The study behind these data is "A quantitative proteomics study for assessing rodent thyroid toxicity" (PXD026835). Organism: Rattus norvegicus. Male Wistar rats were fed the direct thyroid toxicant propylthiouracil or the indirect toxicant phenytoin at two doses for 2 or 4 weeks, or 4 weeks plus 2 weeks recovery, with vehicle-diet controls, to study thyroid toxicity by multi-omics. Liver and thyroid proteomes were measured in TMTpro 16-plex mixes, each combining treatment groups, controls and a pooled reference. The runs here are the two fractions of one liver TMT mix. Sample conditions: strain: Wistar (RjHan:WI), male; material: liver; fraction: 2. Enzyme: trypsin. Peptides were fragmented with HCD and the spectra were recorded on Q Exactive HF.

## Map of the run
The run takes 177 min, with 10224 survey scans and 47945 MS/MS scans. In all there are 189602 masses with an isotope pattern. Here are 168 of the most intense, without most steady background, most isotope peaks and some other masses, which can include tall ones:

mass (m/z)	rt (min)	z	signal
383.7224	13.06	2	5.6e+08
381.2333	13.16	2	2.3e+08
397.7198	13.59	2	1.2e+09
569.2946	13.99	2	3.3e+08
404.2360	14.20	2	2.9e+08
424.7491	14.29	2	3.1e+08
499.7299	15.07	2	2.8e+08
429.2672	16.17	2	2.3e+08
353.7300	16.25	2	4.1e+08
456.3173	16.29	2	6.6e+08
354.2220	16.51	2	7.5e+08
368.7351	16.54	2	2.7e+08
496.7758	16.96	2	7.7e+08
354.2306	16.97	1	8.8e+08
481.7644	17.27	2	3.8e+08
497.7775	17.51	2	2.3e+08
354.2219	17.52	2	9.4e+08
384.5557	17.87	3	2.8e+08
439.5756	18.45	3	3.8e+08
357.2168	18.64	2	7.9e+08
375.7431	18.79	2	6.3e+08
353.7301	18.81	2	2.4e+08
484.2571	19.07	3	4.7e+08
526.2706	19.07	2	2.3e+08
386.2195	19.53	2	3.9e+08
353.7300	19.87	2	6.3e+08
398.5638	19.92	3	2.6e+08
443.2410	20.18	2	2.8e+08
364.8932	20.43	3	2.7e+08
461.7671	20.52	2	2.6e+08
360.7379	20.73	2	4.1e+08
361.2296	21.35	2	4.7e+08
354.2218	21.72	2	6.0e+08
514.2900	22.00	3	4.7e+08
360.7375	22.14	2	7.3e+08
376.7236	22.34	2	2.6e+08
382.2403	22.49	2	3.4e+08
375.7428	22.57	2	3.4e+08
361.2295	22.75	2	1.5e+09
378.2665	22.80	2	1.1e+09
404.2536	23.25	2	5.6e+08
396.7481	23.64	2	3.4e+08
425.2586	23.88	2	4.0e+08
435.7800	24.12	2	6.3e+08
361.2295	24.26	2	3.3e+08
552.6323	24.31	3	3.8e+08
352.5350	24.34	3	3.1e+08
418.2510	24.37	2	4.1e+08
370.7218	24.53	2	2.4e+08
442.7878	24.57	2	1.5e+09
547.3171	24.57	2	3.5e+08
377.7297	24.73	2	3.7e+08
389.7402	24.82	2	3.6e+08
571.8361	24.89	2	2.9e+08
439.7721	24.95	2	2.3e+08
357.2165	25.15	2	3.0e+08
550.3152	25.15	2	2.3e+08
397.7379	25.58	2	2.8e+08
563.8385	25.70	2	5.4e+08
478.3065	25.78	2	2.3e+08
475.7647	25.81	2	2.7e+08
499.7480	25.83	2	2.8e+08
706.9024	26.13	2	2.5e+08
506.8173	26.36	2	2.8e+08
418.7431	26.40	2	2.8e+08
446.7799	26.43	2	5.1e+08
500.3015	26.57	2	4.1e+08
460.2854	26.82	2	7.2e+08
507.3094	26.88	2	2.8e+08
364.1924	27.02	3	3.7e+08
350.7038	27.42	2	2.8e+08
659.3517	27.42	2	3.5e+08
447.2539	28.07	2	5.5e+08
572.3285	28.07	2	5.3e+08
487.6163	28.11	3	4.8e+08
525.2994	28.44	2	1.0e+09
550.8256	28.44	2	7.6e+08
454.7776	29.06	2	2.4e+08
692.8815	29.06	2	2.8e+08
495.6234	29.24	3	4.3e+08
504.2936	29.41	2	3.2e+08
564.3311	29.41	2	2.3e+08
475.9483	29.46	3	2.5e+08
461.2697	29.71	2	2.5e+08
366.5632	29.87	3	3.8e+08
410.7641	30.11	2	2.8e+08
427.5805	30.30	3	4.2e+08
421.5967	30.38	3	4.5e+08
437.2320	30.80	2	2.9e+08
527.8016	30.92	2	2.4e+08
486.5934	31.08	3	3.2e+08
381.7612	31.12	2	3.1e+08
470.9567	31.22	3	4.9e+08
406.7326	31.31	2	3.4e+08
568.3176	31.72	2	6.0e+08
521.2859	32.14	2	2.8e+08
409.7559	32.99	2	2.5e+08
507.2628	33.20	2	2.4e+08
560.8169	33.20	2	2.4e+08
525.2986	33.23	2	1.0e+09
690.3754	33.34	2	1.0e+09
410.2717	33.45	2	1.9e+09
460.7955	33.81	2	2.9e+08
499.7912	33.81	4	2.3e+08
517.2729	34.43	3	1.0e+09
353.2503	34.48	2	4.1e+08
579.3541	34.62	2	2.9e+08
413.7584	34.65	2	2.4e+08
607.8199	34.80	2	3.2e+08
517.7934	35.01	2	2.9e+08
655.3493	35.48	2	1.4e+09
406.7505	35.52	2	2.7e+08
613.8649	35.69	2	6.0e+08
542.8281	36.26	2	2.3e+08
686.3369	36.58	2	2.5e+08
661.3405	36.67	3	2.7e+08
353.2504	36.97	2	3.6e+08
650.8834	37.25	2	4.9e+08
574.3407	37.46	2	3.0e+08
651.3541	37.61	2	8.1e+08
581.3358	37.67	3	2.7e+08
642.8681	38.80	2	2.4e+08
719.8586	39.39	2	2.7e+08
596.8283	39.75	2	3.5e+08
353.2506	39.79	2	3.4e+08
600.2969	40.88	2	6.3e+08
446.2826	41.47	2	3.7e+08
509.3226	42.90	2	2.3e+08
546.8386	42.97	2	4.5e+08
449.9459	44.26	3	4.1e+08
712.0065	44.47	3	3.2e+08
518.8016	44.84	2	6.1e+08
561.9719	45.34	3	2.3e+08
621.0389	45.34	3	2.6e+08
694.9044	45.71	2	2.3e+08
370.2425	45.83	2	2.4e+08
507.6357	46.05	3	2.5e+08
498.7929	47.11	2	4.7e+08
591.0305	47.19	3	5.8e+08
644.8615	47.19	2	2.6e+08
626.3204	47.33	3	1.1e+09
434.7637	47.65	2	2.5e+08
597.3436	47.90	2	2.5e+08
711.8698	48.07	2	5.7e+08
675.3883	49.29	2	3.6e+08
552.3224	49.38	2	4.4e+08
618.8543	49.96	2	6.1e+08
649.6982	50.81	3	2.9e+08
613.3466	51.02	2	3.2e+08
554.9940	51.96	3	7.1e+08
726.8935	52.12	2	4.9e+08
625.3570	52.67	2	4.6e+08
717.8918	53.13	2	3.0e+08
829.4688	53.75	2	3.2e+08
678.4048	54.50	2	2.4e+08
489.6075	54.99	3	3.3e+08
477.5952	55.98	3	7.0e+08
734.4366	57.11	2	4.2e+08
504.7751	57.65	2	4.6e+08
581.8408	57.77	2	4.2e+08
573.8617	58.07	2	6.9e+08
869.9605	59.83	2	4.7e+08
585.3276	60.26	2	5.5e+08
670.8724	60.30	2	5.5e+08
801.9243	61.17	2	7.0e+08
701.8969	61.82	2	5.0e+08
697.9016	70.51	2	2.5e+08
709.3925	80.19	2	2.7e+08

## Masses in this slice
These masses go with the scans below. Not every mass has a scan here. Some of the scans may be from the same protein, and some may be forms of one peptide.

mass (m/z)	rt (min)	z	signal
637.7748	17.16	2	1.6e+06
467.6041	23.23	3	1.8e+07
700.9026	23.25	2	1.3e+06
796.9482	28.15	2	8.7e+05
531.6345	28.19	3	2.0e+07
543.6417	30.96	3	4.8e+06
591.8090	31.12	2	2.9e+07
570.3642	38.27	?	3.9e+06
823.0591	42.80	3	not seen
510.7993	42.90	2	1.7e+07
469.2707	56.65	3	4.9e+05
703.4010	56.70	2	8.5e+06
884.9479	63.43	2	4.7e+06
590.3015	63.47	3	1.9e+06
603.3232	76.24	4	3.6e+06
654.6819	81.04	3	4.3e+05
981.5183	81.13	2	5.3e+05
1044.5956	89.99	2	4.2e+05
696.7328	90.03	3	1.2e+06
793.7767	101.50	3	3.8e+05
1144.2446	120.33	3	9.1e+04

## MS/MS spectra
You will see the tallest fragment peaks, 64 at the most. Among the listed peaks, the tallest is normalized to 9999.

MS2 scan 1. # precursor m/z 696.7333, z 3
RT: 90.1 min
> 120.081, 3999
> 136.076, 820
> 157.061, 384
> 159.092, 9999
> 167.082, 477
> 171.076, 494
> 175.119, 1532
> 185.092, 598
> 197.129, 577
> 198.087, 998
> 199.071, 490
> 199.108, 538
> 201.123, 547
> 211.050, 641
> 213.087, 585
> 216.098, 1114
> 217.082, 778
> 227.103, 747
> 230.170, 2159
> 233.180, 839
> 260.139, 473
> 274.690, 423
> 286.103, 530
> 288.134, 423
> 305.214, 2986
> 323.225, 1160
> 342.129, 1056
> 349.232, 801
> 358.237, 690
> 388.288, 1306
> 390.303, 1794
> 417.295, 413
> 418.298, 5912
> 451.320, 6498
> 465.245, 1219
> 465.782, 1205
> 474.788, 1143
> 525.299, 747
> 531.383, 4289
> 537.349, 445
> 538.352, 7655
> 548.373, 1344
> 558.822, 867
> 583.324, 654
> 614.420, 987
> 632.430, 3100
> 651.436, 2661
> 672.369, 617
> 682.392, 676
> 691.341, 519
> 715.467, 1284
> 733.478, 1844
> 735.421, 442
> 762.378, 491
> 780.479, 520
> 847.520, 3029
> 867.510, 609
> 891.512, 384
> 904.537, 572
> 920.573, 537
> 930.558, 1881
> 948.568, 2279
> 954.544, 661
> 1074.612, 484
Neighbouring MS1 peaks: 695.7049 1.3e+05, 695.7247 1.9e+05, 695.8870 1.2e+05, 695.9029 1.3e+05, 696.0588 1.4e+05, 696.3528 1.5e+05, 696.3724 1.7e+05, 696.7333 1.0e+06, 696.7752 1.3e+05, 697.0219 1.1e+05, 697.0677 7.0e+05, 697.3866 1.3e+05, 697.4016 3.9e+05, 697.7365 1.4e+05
Interpretation: (+304.21)-ILTTNTWSSELSK(+304.21) (almost certain, 99%)
From: UDP-glucose 6-dehydrogenase (Ugdh, O70199)
Matched peaks: {"159.092": "imm. W", "198.087": "int(TN-18)", "199.071": "int(SE-18)", "201.123": "int(LS)", "216.098": "int(TN)", "217.082": "int(SE)", "260.139": "int(TW-28)", "288.134": "int(TW)", "305.214": "tag ion", "390.303": "a1", "418.298": "b1", "451.320": "y1", "531.383": "b2", "538.352": "y2", "614.420": "b3-18", "632.430": "b3", "651.436": "y3", "715.467": "b4-18", "733.478": "b4", "780.479": "y4", "847.520": "b5", "867.510": "y5", "920.573": "a6", "930.558": "b6-18", "948.568": "b6", "954.544": "y6"}

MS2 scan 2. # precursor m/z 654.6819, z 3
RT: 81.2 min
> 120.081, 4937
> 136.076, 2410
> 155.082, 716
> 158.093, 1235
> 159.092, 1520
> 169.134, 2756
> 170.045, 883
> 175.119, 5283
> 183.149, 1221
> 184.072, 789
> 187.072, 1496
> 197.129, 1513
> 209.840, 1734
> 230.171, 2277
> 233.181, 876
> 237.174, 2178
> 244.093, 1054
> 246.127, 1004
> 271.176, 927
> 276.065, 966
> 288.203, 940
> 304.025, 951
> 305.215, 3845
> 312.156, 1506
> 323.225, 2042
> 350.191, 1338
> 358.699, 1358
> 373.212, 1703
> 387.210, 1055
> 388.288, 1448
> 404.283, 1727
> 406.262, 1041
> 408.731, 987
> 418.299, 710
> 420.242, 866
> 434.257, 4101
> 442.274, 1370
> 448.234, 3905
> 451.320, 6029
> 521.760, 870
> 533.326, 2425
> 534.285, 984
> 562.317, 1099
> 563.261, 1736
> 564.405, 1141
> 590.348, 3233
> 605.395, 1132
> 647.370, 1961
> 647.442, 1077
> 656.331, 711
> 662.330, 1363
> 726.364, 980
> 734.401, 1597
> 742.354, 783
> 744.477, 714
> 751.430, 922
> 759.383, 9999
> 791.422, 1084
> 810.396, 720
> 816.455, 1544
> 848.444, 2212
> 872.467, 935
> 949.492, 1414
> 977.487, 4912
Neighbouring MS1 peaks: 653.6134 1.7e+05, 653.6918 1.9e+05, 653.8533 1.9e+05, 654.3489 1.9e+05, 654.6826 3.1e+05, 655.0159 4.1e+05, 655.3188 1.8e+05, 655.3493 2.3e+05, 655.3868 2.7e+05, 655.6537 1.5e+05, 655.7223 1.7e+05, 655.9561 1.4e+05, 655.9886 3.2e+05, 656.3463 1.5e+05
Interpretation: (+304.21)-EVGGSGGELIPVDC(+57.02)LR (almost certain, 99%)
From: Gasdermin domain containing 1 (Predicted), isoform CRA_a (Gsdmd, A6HS22)
Matched peaks: {"158.093": "y1-17", "169.134": "int(PV-28)", "175.119": "y1", "187.072": "int(GE)", "197.129": "int(PV)", "244.093": "int(GGE)", "271.176": "y2-17", "276.065": "int(DC(+57.02))", "288.203": "y2", "305.215": "tag ion", "312.156": "int(PVD)", "406.262": "a1", "434.257": "b1", "448.234": "y3", "533.326": "b2", "563.261": "y4", "590.348": "b3", "647.370": "b4", "662.330": "y5", "734.401": "b5", "742.354": "y6-17", "759.383": "y6", "791.422": "b6", "848.444": "b7", "872.467": "y7", "949.492": "a8", "977.487": "b8"}

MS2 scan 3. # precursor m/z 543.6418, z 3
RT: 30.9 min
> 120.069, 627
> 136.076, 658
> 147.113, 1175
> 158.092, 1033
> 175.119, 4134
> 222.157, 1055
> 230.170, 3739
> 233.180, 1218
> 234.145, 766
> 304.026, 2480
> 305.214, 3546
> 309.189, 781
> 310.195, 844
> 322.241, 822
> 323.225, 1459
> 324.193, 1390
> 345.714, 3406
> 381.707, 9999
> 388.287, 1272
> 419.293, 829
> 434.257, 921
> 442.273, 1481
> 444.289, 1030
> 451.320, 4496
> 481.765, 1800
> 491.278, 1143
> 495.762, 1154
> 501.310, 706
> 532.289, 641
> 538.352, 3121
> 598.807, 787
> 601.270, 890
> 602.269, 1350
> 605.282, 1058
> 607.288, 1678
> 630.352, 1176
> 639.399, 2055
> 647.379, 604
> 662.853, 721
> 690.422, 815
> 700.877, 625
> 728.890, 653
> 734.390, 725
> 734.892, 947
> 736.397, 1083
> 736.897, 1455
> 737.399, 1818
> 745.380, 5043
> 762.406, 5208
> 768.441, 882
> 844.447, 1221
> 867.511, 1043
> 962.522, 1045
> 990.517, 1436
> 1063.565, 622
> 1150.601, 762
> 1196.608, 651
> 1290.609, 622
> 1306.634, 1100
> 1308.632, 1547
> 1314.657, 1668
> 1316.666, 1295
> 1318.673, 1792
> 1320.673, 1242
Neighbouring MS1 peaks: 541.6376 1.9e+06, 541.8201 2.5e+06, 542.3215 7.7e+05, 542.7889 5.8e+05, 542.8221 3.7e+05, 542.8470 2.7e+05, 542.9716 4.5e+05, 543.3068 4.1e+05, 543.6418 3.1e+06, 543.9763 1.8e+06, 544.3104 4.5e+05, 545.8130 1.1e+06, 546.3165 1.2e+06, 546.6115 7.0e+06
Interpretation: (+304.21)-RGEDVETSK(+304.21) (almost certain, 99%)
From: Endothelial differentiation-related factor 1 (Edf1, P69736)
Matched peaks: {"305.214": "tag ion", "324.193": "b3^2+", "381.707": "b4^2+", "434.257": "y5^2+", "451.320": "y1", "495.762": "b6^2+", "501.310": "b2-17", "538.352": "y2", "630.352": "b3-17", "639.399": "y3", "647.379": "b3", "745.380": "b4-17", "762.406": "b4", "768.441": "y4", "844.447": "b5-17", "867.511": "y5", "962.522": "a6", "990.517": "b6", "1150.601": "y8-18"}

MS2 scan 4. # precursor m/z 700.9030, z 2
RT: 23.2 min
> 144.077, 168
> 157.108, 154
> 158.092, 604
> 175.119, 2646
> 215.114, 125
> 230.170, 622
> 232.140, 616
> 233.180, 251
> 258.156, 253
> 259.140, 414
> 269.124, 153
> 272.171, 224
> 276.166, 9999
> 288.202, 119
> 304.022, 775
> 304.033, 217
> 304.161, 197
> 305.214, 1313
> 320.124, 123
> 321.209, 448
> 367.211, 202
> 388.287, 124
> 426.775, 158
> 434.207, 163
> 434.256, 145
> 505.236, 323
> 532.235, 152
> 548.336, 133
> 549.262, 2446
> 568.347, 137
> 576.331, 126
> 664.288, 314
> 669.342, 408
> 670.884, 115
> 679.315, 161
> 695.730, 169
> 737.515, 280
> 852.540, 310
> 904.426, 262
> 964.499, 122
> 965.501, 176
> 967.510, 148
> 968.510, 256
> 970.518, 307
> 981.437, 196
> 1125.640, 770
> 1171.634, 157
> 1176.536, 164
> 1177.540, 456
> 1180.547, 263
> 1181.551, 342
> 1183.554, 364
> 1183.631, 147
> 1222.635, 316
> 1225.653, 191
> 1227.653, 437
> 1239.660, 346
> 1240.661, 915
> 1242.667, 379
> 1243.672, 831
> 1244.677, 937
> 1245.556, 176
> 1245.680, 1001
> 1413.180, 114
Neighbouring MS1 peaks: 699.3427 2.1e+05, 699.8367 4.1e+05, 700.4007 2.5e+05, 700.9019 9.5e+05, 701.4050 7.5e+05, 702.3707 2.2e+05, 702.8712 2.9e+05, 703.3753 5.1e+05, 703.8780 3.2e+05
Interpretation: (+304.21)-K(+304.21)DTGDTR (highly likely, 85%)
From: UDP-glucose 6-dehydrogenase (Ugdh, O70199)
Matched peaks: {"157.108": "y1-18", "158.092": "y1-17", "175.119": "y1", "258.156": "y2-18", "259.140": "y2-17", "276.166": "y2", "305.214": "tag ion", "532.235": "y5-17", "549.262": "y5", "664.288": "y6", "737.515": "b1", "852.540": "b2", "1125.640": "b5"}

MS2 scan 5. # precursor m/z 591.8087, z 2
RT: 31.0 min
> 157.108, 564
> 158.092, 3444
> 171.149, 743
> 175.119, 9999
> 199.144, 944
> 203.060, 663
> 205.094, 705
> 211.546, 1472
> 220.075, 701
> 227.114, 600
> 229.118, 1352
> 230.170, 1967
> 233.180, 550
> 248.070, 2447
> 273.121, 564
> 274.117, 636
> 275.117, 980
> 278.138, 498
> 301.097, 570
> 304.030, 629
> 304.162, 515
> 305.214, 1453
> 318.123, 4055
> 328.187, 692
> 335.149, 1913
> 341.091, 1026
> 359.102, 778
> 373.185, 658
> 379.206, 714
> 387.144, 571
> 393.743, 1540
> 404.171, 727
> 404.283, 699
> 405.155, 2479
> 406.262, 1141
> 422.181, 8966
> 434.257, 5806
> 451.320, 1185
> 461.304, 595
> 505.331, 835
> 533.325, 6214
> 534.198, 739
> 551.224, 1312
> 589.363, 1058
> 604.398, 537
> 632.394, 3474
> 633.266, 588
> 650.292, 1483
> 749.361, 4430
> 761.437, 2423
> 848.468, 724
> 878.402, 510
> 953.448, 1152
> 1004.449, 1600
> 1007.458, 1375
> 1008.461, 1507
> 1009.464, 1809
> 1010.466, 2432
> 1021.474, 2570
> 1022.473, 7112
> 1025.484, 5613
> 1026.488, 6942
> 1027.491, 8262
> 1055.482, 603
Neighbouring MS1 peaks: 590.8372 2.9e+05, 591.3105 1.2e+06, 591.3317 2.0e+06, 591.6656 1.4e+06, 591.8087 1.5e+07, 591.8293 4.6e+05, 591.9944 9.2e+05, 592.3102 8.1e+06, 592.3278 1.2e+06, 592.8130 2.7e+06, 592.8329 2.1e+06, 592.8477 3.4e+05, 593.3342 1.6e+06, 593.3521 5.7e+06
Interpretation: (+304.21)-EVVESC(+57.02)R (almost certain, 99%)
From: UDP-glucose 6-dehydrogenase (Ugdh, O70199)
Matched peaks: {"157.108": "y1-18", "158.092": "y1-17", "171.149": "int(VV-28)", "175.119": "y1", "199.144": "int(VV)", "220.075": "int(SC(+57.02)-28)", "229.118": "int(VE)", "248.070": "int(SC(+57.02))", "305.214": "tag ion", "318.123": "y2-17", "328.187": "int(VVE)", "335.149": "y2", "404.171": "y3-18", "405.155": "y3-17", "406.262": "a1", "422.181": "y3", "434.257": "b1", "505.331": "a2", "533.325": "b2", "534.198": "y4-17", "551.224": "y4", "604.398": "a3", "632.394": "b3", "633.266": "y5-17", "650.292": "y5", "749.361": "y6", "761.437": "b4", "848.468": "b5"}

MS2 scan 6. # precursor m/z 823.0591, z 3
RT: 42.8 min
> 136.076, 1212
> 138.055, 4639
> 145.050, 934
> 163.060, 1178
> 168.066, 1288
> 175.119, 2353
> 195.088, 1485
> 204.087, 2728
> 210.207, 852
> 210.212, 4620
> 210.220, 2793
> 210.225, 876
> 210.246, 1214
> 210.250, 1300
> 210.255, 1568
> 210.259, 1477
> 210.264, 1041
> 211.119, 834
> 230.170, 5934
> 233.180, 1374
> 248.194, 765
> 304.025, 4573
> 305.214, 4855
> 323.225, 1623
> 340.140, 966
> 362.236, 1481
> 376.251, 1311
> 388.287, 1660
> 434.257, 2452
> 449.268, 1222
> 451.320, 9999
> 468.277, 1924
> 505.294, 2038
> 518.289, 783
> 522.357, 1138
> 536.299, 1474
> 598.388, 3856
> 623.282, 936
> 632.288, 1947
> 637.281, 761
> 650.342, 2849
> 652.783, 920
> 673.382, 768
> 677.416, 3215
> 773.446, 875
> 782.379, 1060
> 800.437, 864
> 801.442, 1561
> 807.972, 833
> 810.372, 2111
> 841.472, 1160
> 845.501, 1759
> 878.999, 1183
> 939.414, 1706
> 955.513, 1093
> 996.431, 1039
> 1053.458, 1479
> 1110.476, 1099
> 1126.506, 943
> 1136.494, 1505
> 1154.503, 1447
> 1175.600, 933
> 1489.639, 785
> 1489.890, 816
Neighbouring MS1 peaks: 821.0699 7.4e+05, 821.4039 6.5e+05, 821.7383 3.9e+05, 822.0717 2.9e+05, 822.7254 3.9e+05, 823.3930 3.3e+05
Interpretation: (+304.21)-GSSNC(+57.02)EGGTHGYNNEFK(+304.21) as its M+1 isotope (almost certain, 99%)
From: Ectonucleotide pyrophosphatase/phosphodiesterase family member 3 (Enpp3, P97675)
Matched peaks: {"136.076": "imm. Y", "305.214": "tag ion", "362.236": "b1", "449.268": "b2", "451.320": "y1", "518.289": "b3-18", "536.299": "b3", "598.388": "y2", "637.281": "b10-18^2+", "650.342": "b4", "782.379": "a5", "810.372": "b5", "841.472": "y4", "939.414": "b6", "955.513": "y5", "996.431": "b7", "1053.458": "b8", "1126.506": "a9", "1136.494": "b9-18", "1154.503": "b9", "1175.600": "y7"}

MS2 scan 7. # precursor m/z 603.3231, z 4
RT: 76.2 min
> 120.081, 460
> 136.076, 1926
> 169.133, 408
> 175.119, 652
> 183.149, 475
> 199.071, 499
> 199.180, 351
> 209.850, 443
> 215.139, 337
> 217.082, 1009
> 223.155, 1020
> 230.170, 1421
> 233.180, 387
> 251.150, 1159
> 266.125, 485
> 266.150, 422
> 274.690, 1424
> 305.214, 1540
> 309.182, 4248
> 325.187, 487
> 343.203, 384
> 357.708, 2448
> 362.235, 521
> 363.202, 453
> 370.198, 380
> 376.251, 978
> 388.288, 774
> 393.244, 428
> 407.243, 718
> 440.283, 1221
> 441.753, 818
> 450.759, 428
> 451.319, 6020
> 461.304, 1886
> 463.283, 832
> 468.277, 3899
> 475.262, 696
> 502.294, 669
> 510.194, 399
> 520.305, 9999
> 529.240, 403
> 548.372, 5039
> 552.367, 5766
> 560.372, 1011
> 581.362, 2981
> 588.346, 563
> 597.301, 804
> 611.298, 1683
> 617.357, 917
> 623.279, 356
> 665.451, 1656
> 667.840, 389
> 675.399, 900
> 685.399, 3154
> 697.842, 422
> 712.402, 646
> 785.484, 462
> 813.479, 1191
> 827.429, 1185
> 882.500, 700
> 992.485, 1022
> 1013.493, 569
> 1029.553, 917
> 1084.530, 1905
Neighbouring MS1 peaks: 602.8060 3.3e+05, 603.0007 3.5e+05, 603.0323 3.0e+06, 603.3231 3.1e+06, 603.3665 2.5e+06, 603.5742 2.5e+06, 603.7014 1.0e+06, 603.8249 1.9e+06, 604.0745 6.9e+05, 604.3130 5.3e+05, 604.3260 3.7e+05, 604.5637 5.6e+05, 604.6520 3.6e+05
Interpretation: (+304.21)-YLMDEGAHLHIYDPK(+304.21) (almost certain, 99%)
From: UDP-glucose 6-dehydrogenase (Ugdh, O70199)
Matched peaks: {"136.076": "imm. Y", "266.125": "int(GAH)", "274.690": "y2^2+", "305.214": "tag ion", "440.283": "a1", "451.319": "y1", "468.277": "b1", "529.240": "int(HIYD)", "548.372": "y2", "581.362": "b2", "611.298": "b8^2+", "667.840": "b9^2+", "712.402": "b3", "827.429": "b4", "1013.493": "b6", "1084.530": "b7"}

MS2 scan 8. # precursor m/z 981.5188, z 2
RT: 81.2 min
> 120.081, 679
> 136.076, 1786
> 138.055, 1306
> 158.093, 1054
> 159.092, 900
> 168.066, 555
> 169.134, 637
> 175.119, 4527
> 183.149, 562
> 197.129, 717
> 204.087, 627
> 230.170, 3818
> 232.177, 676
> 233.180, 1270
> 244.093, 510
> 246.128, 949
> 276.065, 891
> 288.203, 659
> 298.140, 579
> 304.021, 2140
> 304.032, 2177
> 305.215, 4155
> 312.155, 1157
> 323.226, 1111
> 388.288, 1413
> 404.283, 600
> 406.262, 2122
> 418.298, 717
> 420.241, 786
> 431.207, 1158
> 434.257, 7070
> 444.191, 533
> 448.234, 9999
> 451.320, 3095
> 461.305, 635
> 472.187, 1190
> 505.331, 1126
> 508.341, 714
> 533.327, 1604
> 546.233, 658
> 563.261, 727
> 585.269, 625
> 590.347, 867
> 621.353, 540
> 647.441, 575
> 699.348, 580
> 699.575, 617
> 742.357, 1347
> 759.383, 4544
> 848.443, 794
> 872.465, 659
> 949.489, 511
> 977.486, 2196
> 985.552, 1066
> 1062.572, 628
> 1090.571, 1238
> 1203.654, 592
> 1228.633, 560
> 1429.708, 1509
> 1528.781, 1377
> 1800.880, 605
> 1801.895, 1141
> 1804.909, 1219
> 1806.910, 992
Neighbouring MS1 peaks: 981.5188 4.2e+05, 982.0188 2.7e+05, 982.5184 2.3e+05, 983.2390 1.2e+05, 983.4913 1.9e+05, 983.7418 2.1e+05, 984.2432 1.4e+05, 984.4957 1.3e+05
Same neutral mass as scan 2, in a different charge state and at about the same time. Recurring here: that scan's b7, b8, y1, y2, y3, y4, y6 and y7.
Interpretation: (+304.21)-EVGGSGGELIPVDC(+57.02)LR (almost certain, 99%)
From: Gasdermin domain containing 1 (Predicted), isoform CRA_a (Gsdmd, A6HS22)
Matched peaks: {"158.093": "y1-17", "169.134": "int(PV-28)", "175.119": "y1", "197.129": "int(PV)", "244.093": "int(GGE)", "276.065": "int(DC(+57.02))", "288.203": "y2", "305.215": "tag ion", "312.155": "int(PVD)", "406.262": "a1", "431.207": "y3-17", "434.257": "b1", "448.234": "y3", "472.187": "int(PVDC(+57.02))", "505.331": "a2", "533.327": "b2", "546.233": "y4-17", "563.261": "y4", "585.269": "int(PVDC(+57.02)L)", "590.347": "b3", "742.357": "y6-17", "759.383": "y6", "848.443": "b7", "872.465": "y7", "949.489": "a8", "977.486": "b8", "985.552": "y8", "1062.572": "a9", "1090.571": "b9", "1203.654": "b10", "1228.633": "y11", "1429.708": "y14", "1528.781": "y15"}

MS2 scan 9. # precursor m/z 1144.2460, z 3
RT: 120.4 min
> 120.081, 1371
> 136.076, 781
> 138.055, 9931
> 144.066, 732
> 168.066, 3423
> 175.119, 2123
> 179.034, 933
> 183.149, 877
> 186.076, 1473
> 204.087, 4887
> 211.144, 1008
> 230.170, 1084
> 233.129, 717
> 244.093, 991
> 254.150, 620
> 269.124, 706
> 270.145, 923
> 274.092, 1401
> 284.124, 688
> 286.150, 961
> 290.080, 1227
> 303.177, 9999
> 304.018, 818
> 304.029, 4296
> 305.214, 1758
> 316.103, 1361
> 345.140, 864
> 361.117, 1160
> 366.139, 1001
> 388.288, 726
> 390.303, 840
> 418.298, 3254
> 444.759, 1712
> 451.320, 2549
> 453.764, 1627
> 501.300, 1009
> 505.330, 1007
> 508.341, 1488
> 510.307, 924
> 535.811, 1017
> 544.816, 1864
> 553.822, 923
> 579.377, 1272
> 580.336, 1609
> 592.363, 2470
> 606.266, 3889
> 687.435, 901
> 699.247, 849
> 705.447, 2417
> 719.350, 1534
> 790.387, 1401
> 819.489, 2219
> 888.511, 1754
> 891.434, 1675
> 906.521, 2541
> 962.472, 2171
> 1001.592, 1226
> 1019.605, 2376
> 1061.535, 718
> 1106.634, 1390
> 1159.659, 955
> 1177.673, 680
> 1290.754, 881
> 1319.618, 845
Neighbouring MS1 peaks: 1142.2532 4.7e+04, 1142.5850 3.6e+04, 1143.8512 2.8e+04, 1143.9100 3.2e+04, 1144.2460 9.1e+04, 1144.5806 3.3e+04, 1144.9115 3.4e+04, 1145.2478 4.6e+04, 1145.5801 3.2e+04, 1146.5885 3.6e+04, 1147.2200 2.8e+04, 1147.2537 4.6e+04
Interpretation: (+304.21)-ISSINSISALC(+57.02)ESTGADVEEVATAIGMDQR as its M+2 isotope (highly likely, 90%)
From: UDP-glucose 6-dehydrogenase (Ugdh, O70199)
Matched peaks: {"175.119": "y1", "244.093": "int(DQ)", "286.150": "y2-17", "290.080": "int(C(+57.02)E)", "303.177": "y2", "305.214": "tag ion", "345.140": "int(TGAD)", "390.303": "a1", "418.298": "b1", "505.330": "b2", "592.363": "b3", "606.266": "y5", "687.435": "b4-18", "705.447": "b4", "719.350": "y6", "790.387": "y7", "819.489": "b5", "888.511": "b6-18", "891.434": "y8", "906.521": "b6", "962.472": "y9", "1001.592": "b7-18", "1019.605": "b7", "1061.535": "y10", "1106.634": "b8", "1159.659": "b9-18", "1177.673": "b9", "1290.754": "b10", "1319.618": "y12"}

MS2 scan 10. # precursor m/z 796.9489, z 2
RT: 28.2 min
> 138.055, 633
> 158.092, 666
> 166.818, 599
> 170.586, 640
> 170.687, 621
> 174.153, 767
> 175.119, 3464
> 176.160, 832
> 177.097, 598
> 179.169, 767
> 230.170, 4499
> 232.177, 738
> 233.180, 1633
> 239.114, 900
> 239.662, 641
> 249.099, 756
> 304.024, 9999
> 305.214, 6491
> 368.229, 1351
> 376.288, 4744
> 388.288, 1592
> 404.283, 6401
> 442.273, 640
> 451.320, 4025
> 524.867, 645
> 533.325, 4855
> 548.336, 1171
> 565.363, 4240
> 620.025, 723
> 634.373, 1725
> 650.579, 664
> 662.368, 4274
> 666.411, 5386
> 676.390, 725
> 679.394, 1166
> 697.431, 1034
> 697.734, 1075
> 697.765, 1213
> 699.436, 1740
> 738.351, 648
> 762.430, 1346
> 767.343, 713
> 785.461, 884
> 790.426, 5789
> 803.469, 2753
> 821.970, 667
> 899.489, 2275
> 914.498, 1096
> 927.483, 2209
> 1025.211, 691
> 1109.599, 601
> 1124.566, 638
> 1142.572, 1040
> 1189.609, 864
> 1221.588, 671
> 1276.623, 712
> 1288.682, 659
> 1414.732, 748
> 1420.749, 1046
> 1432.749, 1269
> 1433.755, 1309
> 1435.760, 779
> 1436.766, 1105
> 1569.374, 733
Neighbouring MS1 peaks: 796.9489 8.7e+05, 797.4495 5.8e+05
Interpretation: (+304.21)-VEEQHTNK(+304.21) (almost certain, 99%)
From: Acyl-coenzyme A thioesterase 13 (Acot13, A6KLF5)
Matched peaks: {"239.114": "int(HT)", "305.214": "tag ion", "376.288": "a1", "404.283": "b1", "451.320": "y1", "533.325": "b2", "548.336": "y2-17", "565.363": "y2", "634.373": "a3", "662.368": "b3", "666.411": "y3", "762.430": "a4", "785.461": "y4-18", "790.426": "b4", "803.469": "y4", "899.489": "a5", "914.498": "y5-17", "927.483": "b5", "1124.566": "b7-18", "1142.572": "b7", "1189.609": "y7"}

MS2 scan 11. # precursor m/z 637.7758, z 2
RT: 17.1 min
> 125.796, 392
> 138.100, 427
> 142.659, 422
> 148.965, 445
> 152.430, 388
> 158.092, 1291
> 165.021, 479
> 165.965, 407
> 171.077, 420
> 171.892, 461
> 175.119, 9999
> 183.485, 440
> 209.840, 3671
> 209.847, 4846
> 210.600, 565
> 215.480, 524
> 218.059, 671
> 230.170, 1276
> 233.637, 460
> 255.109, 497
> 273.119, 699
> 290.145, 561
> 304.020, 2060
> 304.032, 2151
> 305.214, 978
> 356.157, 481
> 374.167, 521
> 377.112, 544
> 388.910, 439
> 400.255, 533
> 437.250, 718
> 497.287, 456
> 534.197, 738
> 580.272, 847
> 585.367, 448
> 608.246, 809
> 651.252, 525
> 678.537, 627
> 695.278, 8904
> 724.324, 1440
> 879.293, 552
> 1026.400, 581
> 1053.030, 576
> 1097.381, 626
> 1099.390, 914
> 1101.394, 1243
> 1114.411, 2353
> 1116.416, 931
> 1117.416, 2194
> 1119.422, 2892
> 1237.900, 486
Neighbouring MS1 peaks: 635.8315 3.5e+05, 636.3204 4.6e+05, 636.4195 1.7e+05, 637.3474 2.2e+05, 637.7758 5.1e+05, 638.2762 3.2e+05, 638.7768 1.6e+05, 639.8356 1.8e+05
Interpretation: (+304.21)-C(+57.02)DSGC(+57.02)TDR (highly likely, 85%)
From: Ectonucleotide pyrophosphatase/phosphodiesterase family member 3 (Enpp3, P97675)
Matched peaks: {"158.092": "y1-17", "175.119": "y1", "218.059": "int(GC(+57.02))", "273.119": "y2-17", "290.145": "y2", "305.214": "tag ion", "374.167": "y3-17", "377.112": "int(C(+57.02)TD)", "437.250": "a1", "534.197": "y4-17", "580.272": "b2", "608.246": "y5", "695.278": "y6", "724.324": "b4"}

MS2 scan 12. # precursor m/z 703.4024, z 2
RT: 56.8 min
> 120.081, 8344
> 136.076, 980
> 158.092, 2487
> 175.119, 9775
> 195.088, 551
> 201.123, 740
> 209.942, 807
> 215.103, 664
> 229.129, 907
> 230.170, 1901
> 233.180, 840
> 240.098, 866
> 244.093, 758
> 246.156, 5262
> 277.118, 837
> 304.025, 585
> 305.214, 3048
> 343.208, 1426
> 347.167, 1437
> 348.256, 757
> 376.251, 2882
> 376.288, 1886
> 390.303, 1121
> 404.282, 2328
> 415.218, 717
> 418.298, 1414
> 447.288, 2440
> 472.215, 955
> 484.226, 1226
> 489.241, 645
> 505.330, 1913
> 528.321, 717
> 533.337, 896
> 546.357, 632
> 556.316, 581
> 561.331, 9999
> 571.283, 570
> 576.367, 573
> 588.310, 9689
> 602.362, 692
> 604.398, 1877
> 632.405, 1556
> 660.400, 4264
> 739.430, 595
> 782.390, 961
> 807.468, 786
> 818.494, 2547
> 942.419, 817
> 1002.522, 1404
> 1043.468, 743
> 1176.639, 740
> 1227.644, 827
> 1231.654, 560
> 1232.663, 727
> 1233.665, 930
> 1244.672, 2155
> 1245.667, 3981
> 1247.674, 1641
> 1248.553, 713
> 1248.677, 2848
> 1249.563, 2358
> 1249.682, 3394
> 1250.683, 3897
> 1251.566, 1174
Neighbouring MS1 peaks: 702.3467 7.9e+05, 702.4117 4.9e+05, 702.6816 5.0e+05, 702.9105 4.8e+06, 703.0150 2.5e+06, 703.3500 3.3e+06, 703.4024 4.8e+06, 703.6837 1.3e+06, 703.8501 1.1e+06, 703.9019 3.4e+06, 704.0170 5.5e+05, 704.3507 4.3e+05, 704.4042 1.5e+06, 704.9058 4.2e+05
Interpretation: (+304.21)-VTVVDVNEAR (almost certain, 99%)
From: UDP-glucose 6-dehydrogenase (Ugdh, O70199)
Matched peaks: {"158.092": "y1-17", "175.119": "y1", "229.129": "y2-17", "246.156": "y2", "305.214": "tag ion", "376.288": "a1", "404.282": "b1", "415.218": "int(TVVD)", "472.215": "y4-17", "489.241": "y4", "505.330": "b2", "571.283": "y5-17", "588.310": "y5", "604.398": "b3", "818.494": "b5", "1002.522": "y9"}
Likely also present: (+304.21)-AANVFEQTC(+57.02)GLQHGDR (3+), giving y3 347.167, b2 447.288, y4 484.226, b3 561.331, b4 660.400, y7 782.390, b5 807.468, y8 942.419, y9 1043.468

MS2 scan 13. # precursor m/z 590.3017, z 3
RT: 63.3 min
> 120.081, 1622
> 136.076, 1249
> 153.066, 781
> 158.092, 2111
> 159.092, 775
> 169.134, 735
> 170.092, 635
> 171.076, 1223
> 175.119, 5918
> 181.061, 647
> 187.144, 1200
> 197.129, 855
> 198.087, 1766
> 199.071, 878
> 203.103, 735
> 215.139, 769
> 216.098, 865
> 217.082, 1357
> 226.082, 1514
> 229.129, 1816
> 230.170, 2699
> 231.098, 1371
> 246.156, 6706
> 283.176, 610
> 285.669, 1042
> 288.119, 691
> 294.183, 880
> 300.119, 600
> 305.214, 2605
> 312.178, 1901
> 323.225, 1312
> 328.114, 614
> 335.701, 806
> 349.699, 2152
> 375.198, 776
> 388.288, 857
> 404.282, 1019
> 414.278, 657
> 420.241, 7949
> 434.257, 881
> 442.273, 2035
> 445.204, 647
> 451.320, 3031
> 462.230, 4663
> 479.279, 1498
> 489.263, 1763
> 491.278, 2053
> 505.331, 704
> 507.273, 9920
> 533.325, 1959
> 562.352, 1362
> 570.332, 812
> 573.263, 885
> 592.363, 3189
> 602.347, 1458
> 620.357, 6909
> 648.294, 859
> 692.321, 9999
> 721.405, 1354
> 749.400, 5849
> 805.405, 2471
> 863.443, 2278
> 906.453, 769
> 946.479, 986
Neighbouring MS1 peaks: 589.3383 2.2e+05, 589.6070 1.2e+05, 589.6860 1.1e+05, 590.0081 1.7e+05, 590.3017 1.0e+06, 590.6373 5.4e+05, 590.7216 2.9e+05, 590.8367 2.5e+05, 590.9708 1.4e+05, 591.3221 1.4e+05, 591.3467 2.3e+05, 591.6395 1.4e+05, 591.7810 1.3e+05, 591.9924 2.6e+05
Interpretation: (+304.21)-DSLENTLTESEAR (almost certain, 99%)
Matched peaks: {"158.092": "y1-17", "175.119": "y1", "187.144": "int(TL-28)", "197.129": "int(TL-18)", "198.087": "int(NT-18)", "199.071": "int(ES-18)", "203.103": "int(TE-28)", "215.139": "int(TL)", "216.098": "int(NT)", "217.082": "int(ES)", "229.129": "y2-17", "231.098": "int(TE)", "246.156": "y2", "288.119": "int(SEA)", "305.214": "tag ion", "375.198": "y3", "420.241": "b1", "445.204": "y4-17", "462.230": "y4", "479.279": "a2", "489.263": "b2-18", "507.273": "b2", "573.263": "y5-18", "592.363": "a3", "602.347": "b3-18", "620.357": "b3", "692.321": "y6", "721.405": "a4", "749.400": "b4", "805.405": "y7", "863.443": "b5", "906.453": "y8", "946.479": "b6-18"}

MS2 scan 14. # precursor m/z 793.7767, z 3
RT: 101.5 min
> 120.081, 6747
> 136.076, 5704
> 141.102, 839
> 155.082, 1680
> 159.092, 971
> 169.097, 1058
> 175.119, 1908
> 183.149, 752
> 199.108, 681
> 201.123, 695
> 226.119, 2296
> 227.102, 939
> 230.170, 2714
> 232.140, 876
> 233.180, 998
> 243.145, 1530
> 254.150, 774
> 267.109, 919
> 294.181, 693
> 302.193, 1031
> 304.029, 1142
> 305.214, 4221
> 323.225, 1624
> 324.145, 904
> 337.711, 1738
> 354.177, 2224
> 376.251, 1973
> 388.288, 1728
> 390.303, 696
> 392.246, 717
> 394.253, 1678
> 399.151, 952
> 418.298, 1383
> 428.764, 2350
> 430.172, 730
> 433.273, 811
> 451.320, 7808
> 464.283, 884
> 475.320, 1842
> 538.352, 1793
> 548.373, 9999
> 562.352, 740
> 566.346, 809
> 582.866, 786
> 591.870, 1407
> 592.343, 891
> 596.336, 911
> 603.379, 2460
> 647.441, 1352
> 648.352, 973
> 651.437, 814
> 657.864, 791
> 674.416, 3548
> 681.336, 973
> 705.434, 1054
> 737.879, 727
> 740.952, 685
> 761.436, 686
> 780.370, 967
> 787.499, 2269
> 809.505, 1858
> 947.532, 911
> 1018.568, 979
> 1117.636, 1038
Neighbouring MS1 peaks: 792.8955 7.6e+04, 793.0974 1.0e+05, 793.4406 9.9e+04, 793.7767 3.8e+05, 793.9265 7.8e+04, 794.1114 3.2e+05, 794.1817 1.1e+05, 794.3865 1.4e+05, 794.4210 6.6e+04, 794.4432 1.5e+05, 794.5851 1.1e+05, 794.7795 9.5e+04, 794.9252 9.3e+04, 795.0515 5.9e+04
Interpretation: (+304.21)-AVQALC(+57.02)AVYEHWVPK(+304.21) (almost certain, 99%)
From: UDP-glucose 6-dehydrogenase (Ugdh, O70199)
Matched peaks: {"136.076": "imm. Y", "159.092": "imm. W", "305.214": "tag ion", "376.251": "b1", "430.172": "int(YEH)", "451.320": "y1", "475.320": "b2", "548.373": "y2", "603.379": "b3", "647.441": "y3", "674.416": "b4", "787.499": "b5", "947.532": "b6", "1018.568": "b7", "1117.636": "b8"}

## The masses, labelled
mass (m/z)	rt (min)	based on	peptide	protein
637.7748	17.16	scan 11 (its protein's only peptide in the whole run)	(+304.21)-C(+57.02)DSGC(+57.02)TDR	Enpp3 (rests on one peptide)
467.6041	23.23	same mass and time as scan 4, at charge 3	(+304.21)-K(+304.21)DTGDTR	Ugdh
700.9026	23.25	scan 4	(+304.21)-K(+304.21)DTGDTR	Ugdh
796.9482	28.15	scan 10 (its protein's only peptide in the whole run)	(+304.21)-VEEQHTNK(+304.21)	Acot13 (rests on one peptide)
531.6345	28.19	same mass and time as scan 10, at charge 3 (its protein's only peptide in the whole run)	(+304.21)-VEEQHTNK(+304.21)	Acot13 (rests on one peptide)
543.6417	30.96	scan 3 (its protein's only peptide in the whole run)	(+304.21)-RGEDVETSK(+304.21)	Edf1 (rests on one peptide)
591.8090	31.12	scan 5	(+304.21)-EVVESC(+57.02)R	Ugdh
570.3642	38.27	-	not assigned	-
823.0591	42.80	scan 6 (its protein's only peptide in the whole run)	(+304.21)-GSSNC(+57.02)EGGTHGYNNEFK(+304.21) as its M+1 isotope	Enpp3 (rests on one peptide)
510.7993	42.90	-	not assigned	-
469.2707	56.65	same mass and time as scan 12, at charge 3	(+304.21)-VTVVDVNEAR	Ugdh
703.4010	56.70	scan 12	(+304.21)-VTVVDVNEAR	Ugdh
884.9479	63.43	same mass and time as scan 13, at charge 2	(+304.21)-DSLENTLTESEAR	-
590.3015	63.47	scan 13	(+304.21)-DSLENTLTESEAR	-
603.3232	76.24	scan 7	(+304.21)-YLMDEGAHLHIYDPK(+304.21)	Ugdh
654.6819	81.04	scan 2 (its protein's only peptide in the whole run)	(+304.21)-EVGGSGGELIPVDC(+57.02)LR	Gsdmd (rests on one peptide)
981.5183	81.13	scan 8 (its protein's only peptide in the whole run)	(+304.21)-EVGGSGGELIPVDC(+57.02)LR	Gsdmd (rests on one peptide)
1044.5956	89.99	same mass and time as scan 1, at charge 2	(+304.21)-ILTTNTWSSELSK(+304.21)	Ugdh
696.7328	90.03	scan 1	(+304.21)-ILTTNTWSSELSK(+304.21)	Ugdh
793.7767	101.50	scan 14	(+304.21)-AVQALC(+57.02)AVYEHWVPK(+304.21)	Ugdh
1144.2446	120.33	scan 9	(+304.21)-ISSINSISALC(+57.02)ESTGADVEEVATAIGMDQR as its M+2 isotope	Ugdh

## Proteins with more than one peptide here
- Scans 1, 4, 5, 7, 9, 12 and 14: 7 peptides of UDP-glucose 6-dehydrogenase (Ugdh, O70199). These scans cover residues 32-41, 59-65, 191-205, 208-220, 231-260, 340-346 and 356-370 of its 493 residues.
- Scans 6 and 11: 2 peptides of Ectonucleotide pyrophosphatase/phosphodiesterase family member 3 (Enpp3, P97675). These scans cover residues 72-79 and 474-490 of its 875 residues.